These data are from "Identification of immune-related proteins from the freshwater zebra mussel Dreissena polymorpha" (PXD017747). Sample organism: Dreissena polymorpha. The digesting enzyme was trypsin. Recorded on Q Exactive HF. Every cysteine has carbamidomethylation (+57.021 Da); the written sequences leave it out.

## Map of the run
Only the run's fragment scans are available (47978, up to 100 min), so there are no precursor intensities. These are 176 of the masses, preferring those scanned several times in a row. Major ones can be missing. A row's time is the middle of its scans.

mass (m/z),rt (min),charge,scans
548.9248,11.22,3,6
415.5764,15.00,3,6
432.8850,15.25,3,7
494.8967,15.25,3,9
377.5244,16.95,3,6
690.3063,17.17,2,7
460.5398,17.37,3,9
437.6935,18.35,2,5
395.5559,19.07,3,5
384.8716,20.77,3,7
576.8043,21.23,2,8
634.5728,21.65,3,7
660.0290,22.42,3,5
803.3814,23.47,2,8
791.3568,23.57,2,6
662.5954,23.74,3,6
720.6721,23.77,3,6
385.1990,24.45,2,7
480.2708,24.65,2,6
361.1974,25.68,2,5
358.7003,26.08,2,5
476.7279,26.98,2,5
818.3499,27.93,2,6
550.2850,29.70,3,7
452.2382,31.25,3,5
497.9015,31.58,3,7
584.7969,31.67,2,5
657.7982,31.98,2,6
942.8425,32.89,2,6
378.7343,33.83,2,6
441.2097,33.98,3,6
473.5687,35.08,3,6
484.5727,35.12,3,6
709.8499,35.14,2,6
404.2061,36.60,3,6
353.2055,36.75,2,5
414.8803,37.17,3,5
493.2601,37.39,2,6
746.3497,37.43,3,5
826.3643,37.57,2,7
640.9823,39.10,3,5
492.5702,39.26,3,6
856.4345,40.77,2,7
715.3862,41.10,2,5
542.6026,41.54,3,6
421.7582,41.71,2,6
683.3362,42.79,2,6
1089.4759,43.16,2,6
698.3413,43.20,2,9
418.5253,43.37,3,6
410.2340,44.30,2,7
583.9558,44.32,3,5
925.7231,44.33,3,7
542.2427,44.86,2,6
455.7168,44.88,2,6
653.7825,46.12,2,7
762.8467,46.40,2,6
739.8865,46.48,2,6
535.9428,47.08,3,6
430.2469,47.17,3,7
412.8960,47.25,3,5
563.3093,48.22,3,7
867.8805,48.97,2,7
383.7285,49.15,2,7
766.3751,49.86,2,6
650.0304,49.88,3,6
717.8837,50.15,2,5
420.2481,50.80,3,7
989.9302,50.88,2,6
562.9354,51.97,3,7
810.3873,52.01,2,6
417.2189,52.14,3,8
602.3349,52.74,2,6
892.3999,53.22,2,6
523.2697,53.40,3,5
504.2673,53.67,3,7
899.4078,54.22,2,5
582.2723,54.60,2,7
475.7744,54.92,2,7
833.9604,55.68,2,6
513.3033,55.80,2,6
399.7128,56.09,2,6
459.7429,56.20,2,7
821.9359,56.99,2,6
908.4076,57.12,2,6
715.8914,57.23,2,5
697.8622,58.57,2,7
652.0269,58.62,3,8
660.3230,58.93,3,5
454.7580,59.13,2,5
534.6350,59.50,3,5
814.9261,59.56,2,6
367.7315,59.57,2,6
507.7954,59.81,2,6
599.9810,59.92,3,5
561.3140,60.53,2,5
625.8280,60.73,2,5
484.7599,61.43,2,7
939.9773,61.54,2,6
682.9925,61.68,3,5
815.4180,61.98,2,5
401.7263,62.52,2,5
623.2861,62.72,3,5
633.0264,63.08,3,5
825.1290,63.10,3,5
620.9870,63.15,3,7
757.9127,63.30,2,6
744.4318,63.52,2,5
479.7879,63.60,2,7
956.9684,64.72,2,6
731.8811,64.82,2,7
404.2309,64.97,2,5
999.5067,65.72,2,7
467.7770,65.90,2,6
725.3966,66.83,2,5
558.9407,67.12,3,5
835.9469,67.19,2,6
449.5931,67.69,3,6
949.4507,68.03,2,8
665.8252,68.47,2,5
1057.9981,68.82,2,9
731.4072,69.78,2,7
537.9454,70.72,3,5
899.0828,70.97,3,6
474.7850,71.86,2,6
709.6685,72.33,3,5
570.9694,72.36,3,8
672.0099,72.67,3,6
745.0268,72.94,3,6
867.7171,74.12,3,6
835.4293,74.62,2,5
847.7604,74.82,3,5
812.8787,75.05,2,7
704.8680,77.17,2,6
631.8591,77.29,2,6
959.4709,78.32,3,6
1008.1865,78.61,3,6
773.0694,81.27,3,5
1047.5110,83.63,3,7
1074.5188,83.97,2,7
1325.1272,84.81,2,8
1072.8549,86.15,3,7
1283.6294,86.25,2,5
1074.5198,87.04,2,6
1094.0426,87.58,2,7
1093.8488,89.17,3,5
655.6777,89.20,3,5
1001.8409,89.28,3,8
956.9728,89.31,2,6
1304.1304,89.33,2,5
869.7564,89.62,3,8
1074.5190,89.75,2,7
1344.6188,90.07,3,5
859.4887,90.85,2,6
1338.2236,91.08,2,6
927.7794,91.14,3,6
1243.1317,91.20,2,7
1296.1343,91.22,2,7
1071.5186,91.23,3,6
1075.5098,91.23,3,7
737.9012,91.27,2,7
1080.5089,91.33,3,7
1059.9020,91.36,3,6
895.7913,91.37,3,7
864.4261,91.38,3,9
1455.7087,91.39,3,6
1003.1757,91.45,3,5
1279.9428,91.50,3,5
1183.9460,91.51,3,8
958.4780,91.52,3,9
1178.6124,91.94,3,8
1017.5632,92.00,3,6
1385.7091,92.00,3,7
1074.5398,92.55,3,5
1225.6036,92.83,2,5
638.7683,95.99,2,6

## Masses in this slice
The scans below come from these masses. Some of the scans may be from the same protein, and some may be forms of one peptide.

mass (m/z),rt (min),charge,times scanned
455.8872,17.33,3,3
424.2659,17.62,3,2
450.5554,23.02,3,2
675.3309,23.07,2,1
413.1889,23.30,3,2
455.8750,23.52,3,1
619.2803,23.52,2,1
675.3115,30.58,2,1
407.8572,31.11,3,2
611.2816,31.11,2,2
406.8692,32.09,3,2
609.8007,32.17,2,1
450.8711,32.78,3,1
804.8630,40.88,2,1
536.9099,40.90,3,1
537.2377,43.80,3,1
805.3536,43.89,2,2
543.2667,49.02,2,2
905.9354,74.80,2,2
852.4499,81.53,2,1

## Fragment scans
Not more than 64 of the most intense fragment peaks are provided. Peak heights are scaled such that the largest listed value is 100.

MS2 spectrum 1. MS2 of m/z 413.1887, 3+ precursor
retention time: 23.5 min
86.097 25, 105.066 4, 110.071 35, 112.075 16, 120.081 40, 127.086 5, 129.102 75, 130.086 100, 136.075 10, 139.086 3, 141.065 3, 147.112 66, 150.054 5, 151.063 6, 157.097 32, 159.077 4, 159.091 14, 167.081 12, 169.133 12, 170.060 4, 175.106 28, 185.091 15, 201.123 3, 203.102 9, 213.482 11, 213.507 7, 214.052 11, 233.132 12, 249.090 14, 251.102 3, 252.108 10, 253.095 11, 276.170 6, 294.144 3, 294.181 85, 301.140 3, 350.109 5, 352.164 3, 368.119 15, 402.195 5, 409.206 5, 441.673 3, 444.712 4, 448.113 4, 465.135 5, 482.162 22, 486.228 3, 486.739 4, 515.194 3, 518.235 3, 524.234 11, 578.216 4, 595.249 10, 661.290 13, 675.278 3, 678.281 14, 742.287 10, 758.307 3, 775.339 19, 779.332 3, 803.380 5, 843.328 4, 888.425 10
Fragment assignments: 86.097: immonium L/I; 110.071: immonium H; 120.081: immonium F; 129.102: y1-H2O; 130.086: y1-NH3; 147.112: y1; 175.106: a2; 185.091: b2-H2O; 203.102: b2; 249.090: internal TM(ox); 252.108: internal NH; 276.170: y2-H2O; 294.181: y2; 368.119: internal HDD; 409.206: y3; 444.712: y7++; 482.162: internal NHDD; 486.228: y8-CH4SO++; 518.235: y8++; 524.234: y4; 661.290: y5; 758.307: y6-NH3; 775.339: y6; 888.425: y7
Sequence: TTM(ox)INHDDFK (confidence 99%)

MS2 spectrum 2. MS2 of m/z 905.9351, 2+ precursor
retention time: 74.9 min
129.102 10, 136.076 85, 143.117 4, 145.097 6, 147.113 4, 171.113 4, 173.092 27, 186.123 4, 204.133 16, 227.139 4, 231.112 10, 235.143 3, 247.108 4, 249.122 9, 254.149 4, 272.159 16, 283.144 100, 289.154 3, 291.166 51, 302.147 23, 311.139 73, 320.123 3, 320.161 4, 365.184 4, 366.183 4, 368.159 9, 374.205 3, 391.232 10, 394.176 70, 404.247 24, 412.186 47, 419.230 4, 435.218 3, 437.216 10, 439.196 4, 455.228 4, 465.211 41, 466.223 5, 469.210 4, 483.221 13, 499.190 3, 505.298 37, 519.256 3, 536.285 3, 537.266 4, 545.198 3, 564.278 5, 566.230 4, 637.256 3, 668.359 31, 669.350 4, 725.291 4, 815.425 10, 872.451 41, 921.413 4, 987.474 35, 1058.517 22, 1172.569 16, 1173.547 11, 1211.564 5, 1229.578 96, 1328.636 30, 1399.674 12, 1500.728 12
Fragment assignments: 129.102: y1-H2O; 136.076: immonium Y; 143.117: internal AV-CO; 145.097: internal TA-CO; 147.113: y1; 171.113: internal AV; 173.092: internal TA; 186.123: y2-H2O; 204.133: y2; 231.112: internal FT-H2O; 249.122: internal FT; 254.149: internal TAV-H2O; 272.159: internal TAV; 283.144: a2; 291.166: y3; 302.147: internal FTA-H2O; 311.139: b2; 320.123: internal DGF; 320.161: internal FTA; 368.159: internal GFY; 394.176: b3-H2O; 404.247: y4; 412.186: b3; 419.230: internal FTAV; 455.228: a4; 465.211: b4-H2O; 469.210: internal GFYT; 483.221: b4; 505.298: y5; 564.278: b5-H2O; 668.359: y6; 815.425: y7; 872.451: y8; 921.413: b9-H2O; 987.474: y9; 1058.517: y10; 1172.569: y11; 1211.564: y12-H2O; 1229.578: y12; 1328.636: y13; 1399.674: y14; 1500.728: y15
Sequence: YFTAVGNADGFYTLSGK (confidence 99%)

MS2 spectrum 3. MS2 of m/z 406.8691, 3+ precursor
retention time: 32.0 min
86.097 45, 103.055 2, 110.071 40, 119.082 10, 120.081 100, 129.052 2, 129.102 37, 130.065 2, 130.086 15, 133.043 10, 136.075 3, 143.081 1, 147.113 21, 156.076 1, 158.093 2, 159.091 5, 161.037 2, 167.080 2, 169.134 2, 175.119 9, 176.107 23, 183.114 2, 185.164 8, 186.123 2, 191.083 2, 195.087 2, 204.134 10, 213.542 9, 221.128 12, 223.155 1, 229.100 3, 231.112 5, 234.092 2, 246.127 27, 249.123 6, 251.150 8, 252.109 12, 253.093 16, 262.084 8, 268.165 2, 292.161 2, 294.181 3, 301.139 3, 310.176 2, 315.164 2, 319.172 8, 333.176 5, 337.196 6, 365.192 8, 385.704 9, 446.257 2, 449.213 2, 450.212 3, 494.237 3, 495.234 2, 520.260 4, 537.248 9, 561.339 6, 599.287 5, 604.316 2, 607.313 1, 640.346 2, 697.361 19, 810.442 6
Fragment assignments: 86.097: immonium L/I; 110.071: immonium H; 120.081: immonium F; 129.102: y1-H2O; 130.086: y1-NH3; 133.043: immonium C(cam); 147.113: y1; 186.123: y2-H2O; 195.087: internal GH; 204.134: y2; 221.128: a2; 223.155: internal HI-CO; 231.112: b2-H2O; 234.092: internal TC-CO; 249.123: b2; 251.150: internal HI; 252.109: internal GGH; 262.084: internal TC; 292.161: y5++; 315.164: y3-H2O; 333.176: y3; 365.192: internal IGGH; 446.257: y4; 640.346: y6; 697.361: y7; 810.442: y8
Sequence: FTCIGGHIEGK (confidence 99%)

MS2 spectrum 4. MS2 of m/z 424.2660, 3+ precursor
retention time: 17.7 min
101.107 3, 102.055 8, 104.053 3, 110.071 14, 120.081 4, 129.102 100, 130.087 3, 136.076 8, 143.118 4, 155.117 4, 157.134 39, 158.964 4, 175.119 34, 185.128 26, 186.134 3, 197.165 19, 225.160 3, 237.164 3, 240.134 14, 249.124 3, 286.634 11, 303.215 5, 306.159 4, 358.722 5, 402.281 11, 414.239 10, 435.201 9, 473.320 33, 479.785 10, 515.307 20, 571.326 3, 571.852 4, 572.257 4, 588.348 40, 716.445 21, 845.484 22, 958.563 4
Fragment assignments: 101.107: a1; 102.055: immonium E; 175.119: y1; 225.160: b2-NH3; 303.215: y2; 358.722: y6++; 479.785: y8++; 515.307: y9++; 571.852: y10++; 716.445: y6; 958.563: y8
Sequence: KIAELLNVSKR (confidence 98%)

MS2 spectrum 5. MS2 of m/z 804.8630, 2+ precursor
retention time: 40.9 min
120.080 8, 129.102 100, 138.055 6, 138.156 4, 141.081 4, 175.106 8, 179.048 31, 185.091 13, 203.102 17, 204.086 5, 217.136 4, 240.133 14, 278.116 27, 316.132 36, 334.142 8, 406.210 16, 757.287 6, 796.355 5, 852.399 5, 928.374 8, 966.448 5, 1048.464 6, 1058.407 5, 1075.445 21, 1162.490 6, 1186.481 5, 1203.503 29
Fragment assignments: 120.080: immonium F; 175.106: a2; 179.048: y1; 185.091: b2-H2O; 203.102: b2; 278.116: y2; 316.132: b3-H2O; 334.142: b3; 406.210: y3; 796.355: y6; 928.374: b8; 1075.445: b9; 1162.490: y9; 1186.481: b10-NH3; 1203.503: b10
Sequence: TTMINHDDFQKVC (confidence 99%)

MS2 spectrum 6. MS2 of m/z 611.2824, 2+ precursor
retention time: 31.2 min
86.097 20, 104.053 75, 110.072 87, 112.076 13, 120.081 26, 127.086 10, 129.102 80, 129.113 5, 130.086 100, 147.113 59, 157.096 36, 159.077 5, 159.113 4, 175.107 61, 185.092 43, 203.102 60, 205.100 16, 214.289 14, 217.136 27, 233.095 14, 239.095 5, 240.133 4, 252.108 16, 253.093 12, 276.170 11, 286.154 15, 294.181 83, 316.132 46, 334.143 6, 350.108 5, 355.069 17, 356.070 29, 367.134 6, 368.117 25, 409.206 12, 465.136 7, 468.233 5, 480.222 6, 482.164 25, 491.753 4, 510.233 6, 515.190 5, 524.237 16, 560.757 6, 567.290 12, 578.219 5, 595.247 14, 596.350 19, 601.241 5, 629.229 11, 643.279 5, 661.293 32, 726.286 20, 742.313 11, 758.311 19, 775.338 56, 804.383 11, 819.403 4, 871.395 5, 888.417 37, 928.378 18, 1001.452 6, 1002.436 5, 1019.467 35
Against scan 1, the neutral mass is about 15.99 Da lighter. The peaks in common include scan 1's b2, y1, y2, y3, y4, y5, y6 and y7. Moved by the same mass, divided by the ion's charge: that scan's y8++ to 510.233.
Fragment assignments: 86.097: immonium L/I; 104.053: immonium M; 110.072: immonium H; 120.081: immonium F; 129.102: y1-H2O; 130.086: y1-NH3; 147.113: y1; 175.107: a2; 185.092: b2-H2O; 203.102: b2; 205.100: internal TM-CO; 233.095: internal TM; 252.108: internal NH; 253.093: internal HD; 276.170: y2-H2O; 294.181: y2; 316.132: b3-H2O; 334.143: b3; 367.134: internal NHD; 368.117: internal HDD; 409.206: y3; 480.222: internal INHD; 482.164: internal NHDD; 510.233: y8++; 515.190: internal HDDF; 524.237: y4; 560.757: y9++; 643.279: y5-H2O; 661.293: y5; 758.311: y6-NH3; 775.338: y6; 871.395: y7-NH3; 888.417: y7; 928.378: b8; 1001.452: y8-H2O; 1002.436: y8-NH3; 1019.467: y8
Sequence: TTMINHDDFK (confidence 99%)

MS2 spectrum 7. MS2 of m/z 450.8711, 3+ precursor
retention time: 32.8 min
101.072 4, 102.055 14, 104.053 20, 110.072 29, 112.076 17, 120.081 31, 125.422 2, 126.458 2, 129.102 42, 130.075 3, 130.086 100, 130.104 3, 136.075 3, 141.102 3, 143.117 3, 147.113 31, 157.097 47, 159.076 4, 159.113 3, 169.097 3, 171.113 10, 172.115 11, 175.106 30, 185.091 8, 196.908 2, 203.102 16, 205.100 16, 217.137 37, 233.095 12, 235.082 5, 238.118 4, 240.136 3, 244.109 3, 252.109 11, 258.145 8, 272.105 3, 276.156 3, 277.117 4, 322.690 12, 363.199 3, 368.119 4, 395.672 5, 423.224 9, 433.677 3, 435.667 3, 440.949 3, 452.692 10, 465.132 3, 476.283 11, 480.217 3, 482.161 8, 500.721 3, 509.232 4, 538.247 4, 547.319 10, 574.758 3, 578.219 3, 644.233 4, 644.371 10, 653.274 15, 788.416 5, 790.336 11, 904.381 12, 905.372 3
Relative to scan 5, this peptide measures about 258.12 Da lighter. The peaks in common include that scan's b2. Moved by the same mass: that scan's y6 to 538.247 (y4 here), y9 to 904.381 (y7 here).
Fragment assignments: 104.053: immonium M; 110.072: immonium H; 120.081: immonium F; 129.102: y1-H2O; 130.086: y1-NH3; 130.104: y1-H2O isotope; 147.113: y1; 175.106: a2; 185.091: b2-H2O; 203.102: b2; 205.100: internal TM-CO; 233.095: internal TM; 252.109: internal NH; 258.145: y2-H2O; 276.156: y2; 277.117: internal FQ(deam); 368.119: internal HDD; 395.672: y6++; 423.224: y3; 452.692: y7++; 480.217: internal INHD; 482.161: internal NHDD; 500.721: y8-NH3++; 509.232: y8++; 538.247: y4; 574.758: y9++; 653.274: y5; 790.336: y6; 904.381: y7
Sequence: TTMINHDDFQ(deam)K (confidence 99%)

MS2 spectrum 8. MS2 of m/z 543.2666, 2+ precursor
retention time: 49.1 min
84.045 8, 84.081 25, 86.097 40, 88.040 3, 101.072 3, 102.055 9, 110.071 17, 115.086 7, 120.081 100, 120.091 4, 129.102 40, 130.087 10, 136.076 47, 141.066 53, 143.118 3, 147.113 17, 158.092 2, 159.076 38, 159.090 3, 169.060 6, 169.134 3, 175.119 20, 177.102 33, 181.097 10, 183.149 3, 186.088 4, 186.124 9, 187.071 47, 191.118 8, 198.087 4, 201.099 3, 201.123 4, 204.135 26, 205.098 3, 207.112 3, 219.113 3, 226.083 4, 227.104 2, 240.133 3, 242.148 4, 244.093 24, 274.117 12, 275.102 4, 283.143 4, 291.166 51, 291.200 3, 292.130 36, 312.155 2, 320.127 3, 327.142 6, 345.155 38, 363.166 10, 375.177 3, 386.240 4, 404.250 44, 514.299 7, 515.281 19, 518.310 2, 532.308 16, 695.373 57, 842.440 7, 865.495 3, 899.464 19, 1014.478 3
Fragment assignments: 84.045: immonium Q-NH3; 84.081: immonium K-NH3; 86.097: immonium L/I; 88.040: immonium D; 101.072: immonium Q; 120.081: immonium F; 129.102: y1-H2O; 130.087: y1-NH3; 136.076: immonium Y; 147.113: y1; 159.076: a2; 169.060: b2-H2O; 177.102: internal GF-CO; 186.124: y2-H2O; 187.071: b2; 201.123: internal LS; 204.135: y2; 205.098: internal GF; 226.083: b3-H2O; 242.148: internal QL; 244.093: b3; 291.166: y3; 292.130: internal YQ; 386.240: y4-H2O; 404.250: y4; 514.299: y5-H2O; 515.281: y5-NH3; 532.308: y5; 695.373: y6; 842.440: y7; 899.464: y8
Sequence: ADGFYQLSGK (confidence 99%)

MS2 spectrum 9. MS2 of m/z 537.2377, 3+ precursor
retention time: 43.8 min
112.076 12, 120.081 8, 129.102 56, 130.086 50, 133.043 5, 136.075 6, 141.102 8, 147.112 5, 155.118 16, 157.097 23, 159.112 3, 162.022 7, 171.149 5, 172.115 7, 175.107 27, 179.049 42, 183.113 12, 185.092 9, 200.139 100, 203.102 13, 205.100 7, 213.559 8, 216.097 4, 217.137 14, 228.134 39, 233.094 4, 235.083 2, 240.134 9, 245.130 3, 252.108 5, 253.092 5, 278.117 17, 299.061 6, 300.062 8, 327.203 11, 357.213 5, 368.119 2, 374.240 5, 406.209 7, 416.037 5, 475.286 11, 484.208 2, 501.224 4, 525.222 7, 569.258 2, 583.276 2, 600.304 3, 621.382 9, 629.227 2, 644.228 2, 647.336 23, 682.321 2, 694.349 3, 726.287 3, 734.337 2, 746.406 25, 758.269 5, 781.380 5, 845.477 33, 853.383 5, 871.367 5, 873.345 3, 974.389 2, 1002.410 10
Relative to scan 5, the neutral mass is about 0.98 Da heavier. Recurring here: scan 5's b2, y1, y2 and y3.
Fragment assignments: 120.081: immonium F; 133.043: immonium C(cam); 175.107: a2; 179.049: y1; 185.092: b2-H2O; 203.102: b2; 278.117: y2; 406.209: y3; 525.222: y8++; 682.321: y5
Sequence: TTMINHDDFQ(deam)KVC (confidence 95%)

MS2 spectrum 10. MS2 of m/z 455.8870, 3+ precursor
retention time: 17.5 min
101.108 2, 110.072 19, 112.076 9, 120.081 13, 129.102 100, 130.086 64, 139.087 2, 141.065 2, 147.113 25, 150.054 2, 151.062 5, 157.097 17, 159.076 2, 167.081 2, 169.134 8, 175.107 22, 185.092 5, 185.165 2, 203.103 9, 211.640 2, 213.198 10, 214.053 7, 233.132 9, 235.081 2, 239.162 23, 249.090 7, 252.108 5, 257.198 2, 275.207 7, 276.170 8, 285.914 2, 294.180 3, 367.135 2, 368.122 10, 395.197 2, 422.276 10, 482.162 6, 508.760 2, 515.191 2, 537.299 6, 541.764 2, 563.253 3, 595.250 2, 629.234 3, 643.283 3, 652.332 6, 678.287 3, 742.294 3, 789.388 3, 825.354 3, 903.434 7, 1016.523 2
Relative to scan 1, this peptide measures about 128.09 Da heavier. Shared peaks include that scan's b2 and y1. Shifted by that mass: scan 1's y2 to 422.276 (y3 here), y3 to 537.299 (y4 here), y4 to 652.332 (y5 here), y5 to 789.388 (y6 here), y6 to 903.434 (y7 here).
Fragment assignments: 101.108: immonium K; 110.072: immonium H; 120.081: immonium F; 129.102: y1-H2O; 130.086: y1-NH3; 147.113: y1; 175.107: a2; 185.092: b2-H2O; 203.103: b2; 211.640: y3++; 249.090: internal TM(ox); 252.108: internal NH; 257.198: y2-H2O; 275.207: y2; 276.170: internal FK; 367.135: internal NHD; 368.122: internal HDD; 395.197: y6++; 422.276: y3; 482.162: internal NHDD; 508.760: y8++; 515.191: internal HDDF; 537.299: y4; 652.332: y5; 789.388: y6; 903.434: y7; 1016.523: y8
Sequence: TTM(ox)INHDDFKK (confidence 99%)

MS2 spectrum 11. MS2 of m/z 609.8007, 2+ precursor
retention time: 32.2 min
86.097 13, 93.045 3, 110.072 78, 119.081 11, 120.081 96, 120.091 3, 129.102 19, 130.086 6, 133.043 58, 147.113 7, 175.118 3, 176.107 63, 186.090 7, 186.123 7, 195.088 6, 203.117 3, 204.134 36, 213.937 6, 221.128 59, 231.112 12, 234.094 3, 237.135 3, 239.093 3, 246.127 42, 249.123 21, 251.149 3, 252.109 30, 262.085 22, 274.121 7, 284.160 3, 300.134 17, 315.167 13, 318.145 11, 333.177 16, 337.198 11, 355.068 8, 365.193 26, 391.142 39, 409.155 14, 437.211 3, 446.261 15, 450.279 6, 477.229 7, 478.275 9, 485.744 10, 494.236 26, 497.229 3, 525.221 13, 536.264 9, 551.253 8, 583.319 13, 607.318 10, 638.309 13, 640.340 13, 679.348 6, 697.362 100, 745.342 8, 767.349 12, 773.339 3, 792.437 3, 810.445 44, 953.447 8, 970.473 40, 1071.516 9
Same neutral mass as scan 3, at another charge and at about the same time. The peaks in common include that scan's b2, y1, y2, y3, y4, y6, y7 and y8.
Fragment assignments: 86.097: immonium L/I; 110.072: immonium H; 120.081: immonium F; 129.102: y1-H2O; 130.086: y1-NH3; 133.043: immonium C(cam); 147.113: y1; 186.123: y2-H2O; 195.088: internal GH; 204.134: y2; 221.128: a2; 231.112: b2-H2O; 246.127: internal CI-CO; 249.123: b2; 251.149: internal HI; 252.109: internal GGH; 262.085: internal TC; 274.121: internal CI; 315.167: y3-H2O; 333.177: y3; 365.193: internal IGGH; 391.142: b3-H2O; 409.155: b3; 437.211: internal GHIE; 446.261: y4; 477.229: y9-NH3++; 485.744: y9++; 536.264: y10++; 583.319: y5; 640.340: y6; 679.348: y7-H2O; 697.362: y7; 745.342: a7; 773.339: b7; 792.437: y8-H2O; 810.445: y8; 953.447: y9-NH3; 970.473: y9; 1071.516: y10
Sequence: FTCIGGHIEGK (confidence 99%)

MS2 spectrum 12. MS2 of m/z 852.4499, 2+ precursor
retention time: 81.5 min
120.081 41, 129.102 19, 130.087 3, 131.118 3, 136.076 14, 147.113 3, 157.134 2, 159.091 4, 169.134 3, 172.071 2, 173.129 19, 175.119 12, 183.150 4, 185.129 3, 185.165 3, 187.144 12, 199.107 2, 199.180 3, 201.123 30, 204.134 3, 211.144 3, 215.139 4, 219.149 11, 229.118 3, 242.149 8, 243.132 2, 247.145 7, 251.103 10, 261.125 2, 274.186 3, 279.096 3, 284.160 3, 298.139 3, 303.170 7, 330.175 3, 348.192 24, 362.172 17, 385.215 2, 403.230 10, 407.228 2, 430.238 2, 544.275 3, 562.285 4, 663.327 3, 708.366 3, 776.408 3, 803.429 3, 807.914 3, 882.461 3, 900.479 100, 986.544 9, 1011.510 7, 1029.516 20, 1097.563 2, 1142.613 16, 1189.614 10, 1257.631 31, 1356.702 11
Fragment assignments: 120.081: immonium F; 173.129: a2; 175.119: y1; 201.123: b2; 215.139: internal LE-CO; 219.149: internal FV-CO; 229.118: internal DL; 243.132: internal LE; 247.145: internal FV; 274.186: y2; 284.160: internal PSV; 348.192: b3; 362.172: internal FVD; 385.215: y3-H2O; 403.230: y3; 544.275: b5-H2O; 562.285: b5; 803.429: y7; 882.461: y8-H2O; 900.479: y8; 1011.510: y9-H2O; 1029.516: y9; 1142.613: y10; 1257.631: y11; 1356.702: y12
Sequence: SLFVDLEPSVVDEVR (confidence 99%)

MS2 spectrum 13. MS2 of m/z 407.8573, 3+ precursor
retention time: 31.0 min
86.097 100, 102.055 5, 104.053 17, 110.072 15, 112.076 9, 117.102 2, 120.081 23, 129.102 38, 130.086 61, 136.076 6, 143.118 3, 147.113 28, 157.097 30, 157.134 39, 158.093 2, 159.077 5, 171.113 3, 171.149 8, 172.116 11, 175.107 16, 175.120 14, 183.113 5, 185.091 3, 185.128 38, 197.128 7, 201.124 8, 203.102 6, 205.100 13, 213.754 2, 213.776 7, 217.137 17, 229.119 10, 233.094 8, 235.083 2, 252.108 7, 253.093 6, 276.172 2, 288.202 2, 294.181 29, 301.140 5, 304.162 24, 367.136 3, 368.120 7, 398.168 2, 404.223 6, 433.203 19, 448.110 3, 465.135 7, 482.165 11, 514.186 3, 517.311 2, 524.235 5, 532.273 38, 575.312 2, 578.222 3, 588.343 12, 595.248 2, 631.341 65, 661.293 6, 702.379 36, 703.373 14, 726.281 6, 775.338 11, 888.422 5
The same neutral mass as scan 6, at another charge and at about the same time. Recurring here: scan 6's b2, y1, y2, y4, y5, y6 and y7.
Fragment assignments: 86.097: immonium L/I; 104.053: immonium M; 110.072: immonium H; 120.081: immonium F; 129.102: y1-H2O; 130.086: y1-NH3; 147.113: y1; 175.107: a2; 185.091: b2-H2O; 203.102: b2; 276.172: y2-H2O; 294.181: y2; 367.136: internal NHD; 368.120: internal HDD; 482.165: internal NHDD; 524.235: y4; 661.293: y5; 775.338: y6; 888.422: y7
Sequence: TTMINHDDFK (confidence 99%)
Likely also present: LDALTQR [z=2] - 175.120: y1; 229.119: b2; 404.223: y3; 517.311: y4; 588.343: y5; 703.373: y6

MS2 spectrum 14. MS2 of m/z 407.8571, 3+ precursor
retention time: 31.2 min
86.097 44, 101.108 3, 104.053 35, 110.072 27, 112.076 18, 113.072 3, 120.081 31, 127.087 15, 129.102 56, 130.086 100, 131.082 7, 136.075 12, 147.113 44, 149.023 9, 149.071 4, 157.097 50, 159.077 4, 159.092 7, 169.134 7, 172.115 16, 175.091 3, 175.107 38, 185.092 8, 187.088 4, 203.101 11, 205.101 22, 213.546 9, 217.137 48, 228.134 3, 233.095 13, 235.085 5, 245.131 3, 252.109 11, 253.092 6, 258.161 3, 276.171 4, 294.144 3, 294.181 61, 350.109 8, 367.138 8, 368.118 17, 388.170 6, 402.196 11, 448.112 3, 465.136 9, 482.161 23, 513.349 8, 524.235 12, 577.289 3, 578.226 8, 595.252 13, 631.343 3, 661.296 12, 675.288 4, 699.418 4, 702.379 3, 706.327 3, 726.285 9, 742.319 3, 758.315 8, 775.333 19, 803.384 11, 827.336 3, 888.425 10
The same precursor as scan 13 and at about the same time. The peaks in common include scan 13's b2, y1, y2, y4, y5, y6 and y7.
Fragment assignments: 86.097: immonium L/I; 101.108: immonium K; 104.053: immonium M; 110.072: immonium H; 120.081: immonium F; 129.102: y1-H2O; 130.086: y1-NH3; 147.113: y1; 175.107: a2; 185.092: b2-H2O; 203.101: b2; 205.101: internal TM-CO; 217.137: internal MI-CO; 228.134: internal IN; 233.095: internal TM; 245.131: internal MI; 252.109: internal NH; 253.092: internal HD; 276.171: y2-H2O; 294.181: y2; 367.138: internal NHD; 368.118: internal HDD; 388.170: y6++; 482.161: internal NHDD; 524.235: y4; 661.296: y5; 758.315: y6-NH3; 775.333: y6; 888.425: y7
Sequence: TTMINHDDFK (confidence 99%)

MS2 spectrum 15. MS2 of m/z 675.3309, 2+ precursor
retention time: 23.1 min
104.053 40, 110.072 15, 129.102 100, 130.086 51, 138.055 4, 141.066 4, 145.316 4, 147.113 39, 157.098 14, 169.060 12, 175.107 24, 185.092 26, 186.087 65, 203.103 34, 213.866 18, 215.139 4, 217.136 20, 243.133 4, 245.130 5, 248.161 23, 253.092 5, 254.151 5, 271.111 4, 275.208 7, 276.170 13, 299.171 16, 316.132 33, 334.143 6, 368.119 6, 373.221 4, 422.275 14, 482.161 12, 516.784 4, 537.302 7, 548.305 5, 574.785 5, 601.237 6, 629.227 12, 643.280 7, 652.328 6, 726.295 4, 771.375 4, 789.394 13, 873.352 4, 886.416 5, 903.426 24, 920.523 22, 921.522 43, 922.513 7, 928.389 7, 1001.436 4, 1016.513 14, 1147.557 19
Against scan 10, the neutral mass is about 15.99 Da lighter. The peaks in common include scan 10's y1, y2, y3, y4, y5, y6, y7 and y8.
Fragment assignments: 104.053: immonium M; 110.072: immonium H; 129.102: y1-H2O; 130.086: y1-NH3; 147.113: y1; 175.107: a2; 185.092: b2-H2O; 203.103: b2; 217.136: internal MI-CO; 245.130: internal MI; 253.092: internal HD; 275.208: y2; 276.170: internal FK; 316.132: b3-H2O; 334.143: b3; 368.119: internal HDD; 422.275: y3; 482.161: internal NHDD; 537.302: y4; 652.328: y5; 771.375: y6-H2O; 789.394: y6; 903.426: y7; 928.389: b8; 1016.513: y8; 1147.557: y9
Sequence: TTMINHDDFKK (confidence 99%)

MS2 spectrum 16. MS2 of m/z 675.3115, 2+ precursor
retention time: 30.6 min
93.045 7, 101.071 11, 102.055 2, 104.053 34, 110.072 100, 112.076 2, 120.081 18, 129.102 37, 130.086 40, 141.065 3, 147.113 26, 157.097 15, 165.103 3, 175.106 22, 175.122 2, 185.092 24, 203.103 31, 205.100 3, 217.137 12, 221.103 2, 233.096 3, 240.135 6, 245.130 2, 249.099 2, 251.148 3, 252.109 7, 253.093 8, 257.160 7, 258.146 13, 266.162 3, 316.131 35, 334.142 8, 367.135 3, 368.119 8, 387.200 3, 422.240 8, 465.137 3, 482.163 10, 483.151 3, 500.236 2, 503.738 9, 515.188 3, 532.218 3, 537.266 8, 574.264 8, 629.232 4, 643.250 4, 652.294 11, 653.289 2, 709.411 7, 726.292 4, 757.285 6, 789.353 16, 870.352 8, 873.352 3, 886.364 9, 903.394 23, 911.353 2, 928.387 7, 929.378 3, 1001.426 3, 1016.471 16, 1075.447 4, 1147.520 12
Compared with scan 7, this peptide measures about 0.98 Da lighter. The peaks in common include that scan's b2 and y1. Shifted by that mass: that scan's y3 to 422.240, y4 to 537.266, y5 to 652.294, y6 to 789.353, y7 to 903.394.
Fragment assignments: 101.071: immonium Q; 104.053: immonium M; 110.072: immonium H; 120.081: immonium F; 129.102: y1-H2O; 130.086: y1-NH3; 147.113: y1; 175.106: a2; 185.092: b2-H2O; 203.103: b2; 205.100: internal TM-CO; 217.137: internal MI-CO; 233.096: internal TM; 245.130: internal MI; 252.109: internal NH; 253.093: internal HD; 257.160: y2-H2O; 258.146: y2-NH3; 316.131: b3-H2O; 334.142: b3; 367.135: internal NHD; 368.119: internal HDD; 422.240: y3; 482.163: internal NHDD; 515.188: internal HDDF; 537.266: y4; 574.264: y9++; 652.294: y5; 789.353: y6; 886.364: y7-NH3; 903.394: y7; 911.353: b8-NH3; 928.387: b8; 1016.471: y8; 1075.447: b9; 1147.520: y9
Sequence: TTMINHDDFQK (confidence 99%)

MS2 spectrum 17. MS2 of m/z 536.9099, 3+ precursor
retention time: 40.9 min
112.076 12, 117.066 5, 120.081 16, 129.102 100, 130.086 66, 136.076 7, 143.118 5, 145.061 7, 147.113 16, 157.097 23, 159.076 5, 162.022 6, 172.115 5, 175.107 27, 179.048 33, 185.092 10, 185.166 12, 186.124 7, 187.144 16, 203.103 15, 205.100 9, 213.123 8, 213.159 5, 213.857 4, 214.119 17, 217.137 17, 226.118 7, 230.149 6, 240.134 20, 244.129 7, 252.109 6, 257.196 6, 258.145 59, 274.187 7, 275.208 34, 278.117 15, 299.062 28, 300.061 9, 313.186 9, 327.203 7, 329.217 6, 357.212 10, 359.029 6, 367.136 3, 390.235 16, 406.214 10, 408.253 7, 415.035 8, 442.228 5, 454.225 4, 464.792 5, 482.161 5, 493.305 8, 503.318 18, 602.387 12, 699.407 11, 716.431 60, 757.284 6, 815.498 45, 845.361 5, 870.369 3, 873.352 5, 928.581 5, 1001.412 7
Same neutral mass as scan 5, in a different charge state and at about the same time. The peaks in common include scan 5's b2, y1, y2 and y3.
Fragment assignments: 120.081: immonium F; 175.107: a2; 179.048: y1; 185.092: b2-H2O; 203.103: b2; 278.117: y2; 406.214: y3
Sequence: TTMINHDDFQKVC (confidence 90%)

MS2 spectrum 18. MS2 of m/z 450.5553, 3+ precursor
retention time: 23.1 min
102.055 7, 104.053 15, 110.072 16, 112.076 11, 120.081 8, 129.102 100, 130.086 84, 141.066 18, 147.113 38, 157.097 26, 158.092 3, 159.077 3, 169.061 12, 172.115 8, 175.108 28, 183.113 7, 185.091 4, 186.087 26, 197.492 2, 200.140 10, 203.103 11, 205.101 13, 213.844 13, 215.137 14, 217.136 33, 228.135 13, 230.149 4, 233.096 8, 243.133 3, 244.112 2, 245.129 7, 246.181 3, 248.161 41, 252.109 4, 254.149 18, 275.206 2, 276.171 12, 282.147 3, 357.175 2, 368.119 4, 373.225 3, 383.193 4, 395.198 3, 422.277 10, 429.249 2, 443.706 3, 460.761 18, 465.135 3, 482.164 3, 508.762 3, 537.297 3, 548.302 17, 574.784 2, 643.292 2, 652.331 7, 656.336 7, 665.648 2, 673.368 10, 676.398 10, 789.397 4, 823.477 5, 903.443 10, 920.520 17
Same neutral mass as scan 15, in a different charge state and at about the same time. The peaks in common include scan 15's b2, y1, y2, y3, y5 and y6.
Fragment assignments: 104.053: immonium M; 110.072: immonium H; 120.081: immonium F; 129.102: y1-H2O; 130.086: y1-NH3; 147.113: y1; 175.108: a2; 185.091: b2-H2O; 203.103: b2; 275.206: y2; 368.119: internal HDD; 383.193: y9+++; 395.198: y6++; 422.277: y3; 443.706: y7-NH3++; 482.164: internal NHDD; 508.762: y8++; 652.331: y5; 789.397: y6
Sequence: TTMINHDDFKK (confidence 99%)

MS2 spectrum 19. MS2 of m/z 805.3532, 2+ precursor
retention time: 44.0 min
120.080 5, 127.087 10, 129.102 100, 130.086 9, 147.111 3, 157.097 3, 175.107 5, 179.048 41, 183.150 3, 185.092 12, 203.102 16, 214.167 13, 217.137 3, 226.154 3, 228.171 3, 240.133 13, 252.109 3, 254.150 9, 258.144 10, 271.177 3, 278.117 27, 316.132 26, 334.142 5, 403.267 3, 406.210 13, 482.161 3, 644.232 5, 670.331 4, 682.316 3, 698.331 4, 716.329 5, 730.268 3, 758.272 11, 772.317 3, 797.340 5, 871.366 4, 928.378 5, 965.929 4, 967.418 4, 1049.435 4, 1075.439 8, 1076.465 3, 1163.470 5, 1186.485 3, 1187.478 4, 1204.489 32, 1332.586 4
Same neutral mass as scan 9, at another charge and at about the same time. Shared peaks include that scan's b2, y1, y2, y3 and y5.
Fragment assignments: 120.080: immonium F; 175.107: a2; 179.048: y1; 185.092: b2-H2O; 203.102: b2; 228.171: internal KV; 252.109: internal NH; 258.144: internal Q(deam)K; 278.117: y2; 316.132: b3-H2O; 334.142: b3; 406.210: y3; 482.161: internal NHDD; 670.331: a6; 682.316: y5; 698.331: b6; 716.329: b12++; 797.340: y6; 928.378: b8; 1049.435: y8; 1075.439: b9; 1163.470: y9; 1186.485: b10-H2O; 1187.478: b10-NH3; 1204.489: b10; 1332.586: b11
Sequence: TTMINHDDFQ(deam)KVC (confidence 99%)

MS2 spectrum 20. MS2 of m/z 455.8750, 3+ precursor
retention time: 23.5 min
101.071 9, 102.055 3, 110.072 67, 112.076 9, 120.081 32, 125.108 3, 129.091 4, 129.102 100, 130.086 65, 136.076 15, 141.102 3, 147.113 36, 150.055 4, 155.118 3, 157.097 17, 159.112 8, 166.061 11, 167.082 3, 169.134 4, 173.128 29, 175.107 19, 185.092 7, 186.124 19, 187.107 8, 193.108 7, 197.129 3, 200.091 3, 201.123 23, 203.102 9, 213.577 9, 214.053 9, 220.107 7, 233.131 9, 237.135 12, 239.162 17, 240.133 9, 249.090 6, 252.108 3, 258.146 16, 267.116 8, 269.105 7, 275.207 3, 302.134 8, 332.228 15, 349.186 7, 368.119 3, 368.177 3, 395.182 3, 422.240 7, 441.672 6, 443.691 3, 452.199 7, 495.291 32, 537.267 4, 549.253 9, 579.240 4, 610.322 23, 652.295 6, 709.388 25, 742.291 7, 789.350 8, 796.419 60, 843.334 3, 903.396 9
Compared with scan 16, this peptide measures about 15.99 Da heavier. Recurring here: scan 16's b2, y1, y3, y4, y5, y6 and y7.
Fragment assignments: 101.071: immonium Q; 110.072: immonium H; 120.081: immonium F; 129.102: y1-H2O; 130.086: y1-NH3; 147.113: y1; 175.107: a2; 185.092: b2-H2O; 203.102: b2; 258.146: y2-NH3; 368.119: internal HDD; 395.182: y6++; 422.240: y3; 443.691: y7-NH3++; 452.199: y7++; 537.267: y4; 652.295: y5; 789.350: y6; 903.396: y7
Sequence: TTM(ox)INHDDFQK (confidence 99%)
Likely also present: LSVDYGKK [z=2] - 201.123: b2; 275.207: y2; 332.228: y3; 495.291: y4; 610.322: y5; 709.388: y6; 796.419: y7

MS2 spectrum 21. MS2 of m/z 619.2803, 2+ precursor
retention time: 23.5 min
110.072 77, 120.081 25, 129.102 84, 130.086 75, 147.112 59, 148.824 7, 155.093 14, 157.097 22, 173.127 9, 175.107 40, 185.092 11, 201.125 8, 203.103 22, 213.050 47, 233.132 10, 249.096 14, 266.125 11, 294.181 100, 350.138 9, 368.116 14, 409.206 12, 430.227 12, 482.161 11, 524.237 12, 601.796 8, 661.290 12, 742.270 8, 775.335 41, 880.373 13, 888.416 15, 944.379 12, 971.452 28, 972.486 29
Same neutral mass as scan 1, at another charge and at about the same time. Shared peaks include scan 1's b2, y1, y2, y3, y4, y5, y6 and y7.
Fragment assignments: 110.072: immonium H; 120.081: immonium F; 129.102: y1-H2O; 130.086: y1-NH3; 147.112: y1; 175.107: a2; 185.092: b2-H2O; 203.103: b2; 294.181: y2; 350.138: b3; 368.116: internal HDD; 409.206: y3; 482.161: internal NHDD; 524.237: y4; 661.290: y5; 775.335: y6; 880.373: b8-CH4SO; 888.416: y7; 944.379: b8; 971.452: y8-CH4SO
Sequence: TTM(ox)INHDDFK (confidence 99%)

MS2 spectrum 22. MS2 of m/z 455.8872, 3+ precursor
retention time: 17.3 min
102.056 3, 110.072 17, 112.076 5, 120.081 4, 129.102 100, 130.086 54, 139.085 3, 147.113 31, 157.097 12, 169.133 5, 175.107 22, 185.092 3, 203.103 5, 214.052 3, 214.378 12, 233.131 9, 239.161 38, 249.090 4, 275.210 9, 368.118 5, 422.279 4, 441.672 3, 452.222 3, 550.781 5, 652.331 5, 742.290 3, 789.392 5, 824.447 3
Same precursor as scan 10 and at about the same time. The peaks in common include that scan's b2, y1, y2, y3, y5 and y6.
Fragment assignments: 110.072: immonium H; 120.081: immonium F; 129.102: y1-H2O; 130.086: y1-NH3; 147.113: y1; 175.107: a2; 185.092: b2-H2O; 203.103: b2; 249.090: internal TM(ox); 275.210: y2; 422.279: y3; 452.222: y7++; 652.331: y5; 789.392: y6
Sequence: TTM(ox)INHDDFKK (confidence 99%)

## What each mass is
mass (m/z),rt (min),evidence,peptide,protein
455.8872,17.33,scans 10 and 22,TTM(ox)INHDDFKK,Uncharacterized protein (A0A9D4GP61)
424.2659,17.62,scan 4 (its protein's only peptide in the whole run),KIAELLNVSKR,Integrase core domain-containing protein (A0A9D4JD72) (rests on one peptide)
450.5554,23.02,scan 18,TTMINHDDFKK,Uncharacterized protein (A0A9D4GP61)
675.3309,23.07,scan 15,TTMINHDDFKK,Uncharacterized protein (A0A9D4GP61)
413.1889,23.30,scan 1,TTM(ox)INHDDFK,Uncharacterized protein (A0A9D4GP61)
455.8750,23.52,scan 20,TTM(ox)INHDDFQK,Uncharacterized protein (A0A9D4GP61)
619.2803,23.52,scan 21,TTM(ox)INHDDFK,Uncharacterized protein (A0A9D4GP61)
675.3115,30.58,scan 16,TTMINHDDFQK,Uncharacterized protein (A0A9D4GP61)
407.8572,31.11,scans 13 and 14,TTMINHDDFK,Uncharacterized protein (A0A9D4GP61)
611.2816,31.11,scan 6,TTMINHDDFK,Uncharacterized protein (A0A9D4GP61)
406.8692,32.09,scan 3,FTCIGGHIEGK,Uncharacterized protein (A0A9D4GP61)
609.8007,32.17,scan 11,FTCIGGHIEGK,Uncharacterized protein (A0A9D4GP61)
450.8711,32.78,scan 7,TTMINHDDFQ(deam)K,Uncharacterized protein (A0A9D4GP61)
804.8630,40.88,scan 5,TTMINHDDFQKVC,a variant or close relative of Uncharacterized protein (A0A9D4GP61)
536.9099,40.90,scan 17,TTMINHDDFQKVC,a variant or close relative of Uncharacterized protein (A0A9D4GP61)
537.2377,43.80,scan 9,TTMINHDDFQ(deam)KVC,a variant or close relative of Uncharacterized protein (A0A9D4GP61)
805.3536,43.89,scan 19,TTMINHDDFQ(deam)KVC,a variant or close relative of Uncharacterized protein (A0A9D4GP61)
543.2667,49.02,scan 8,ADGFYQLSGK,Uncharacterized protein (A0A9D4GP61)
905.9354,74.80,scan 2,YFTAVGNADGFYTLSGK,Uncharacterized protein (A0A9D4GP61)
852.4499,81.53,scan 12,SLFVDLEPSVVDEVR,a variant or close relative of Tubulin alpha chain (A0A9D4C2S2)

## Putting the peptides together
- Scans 1, 2, 3, 5, 6, 7, 8, 9, 10, 11, 13, 14, 15, 16, 17, 18, 19, 20, 21 and 22: 7 peptides of Uncharacterized protein (DPMN_122179, A0A9D4GP61) or of its close relatives.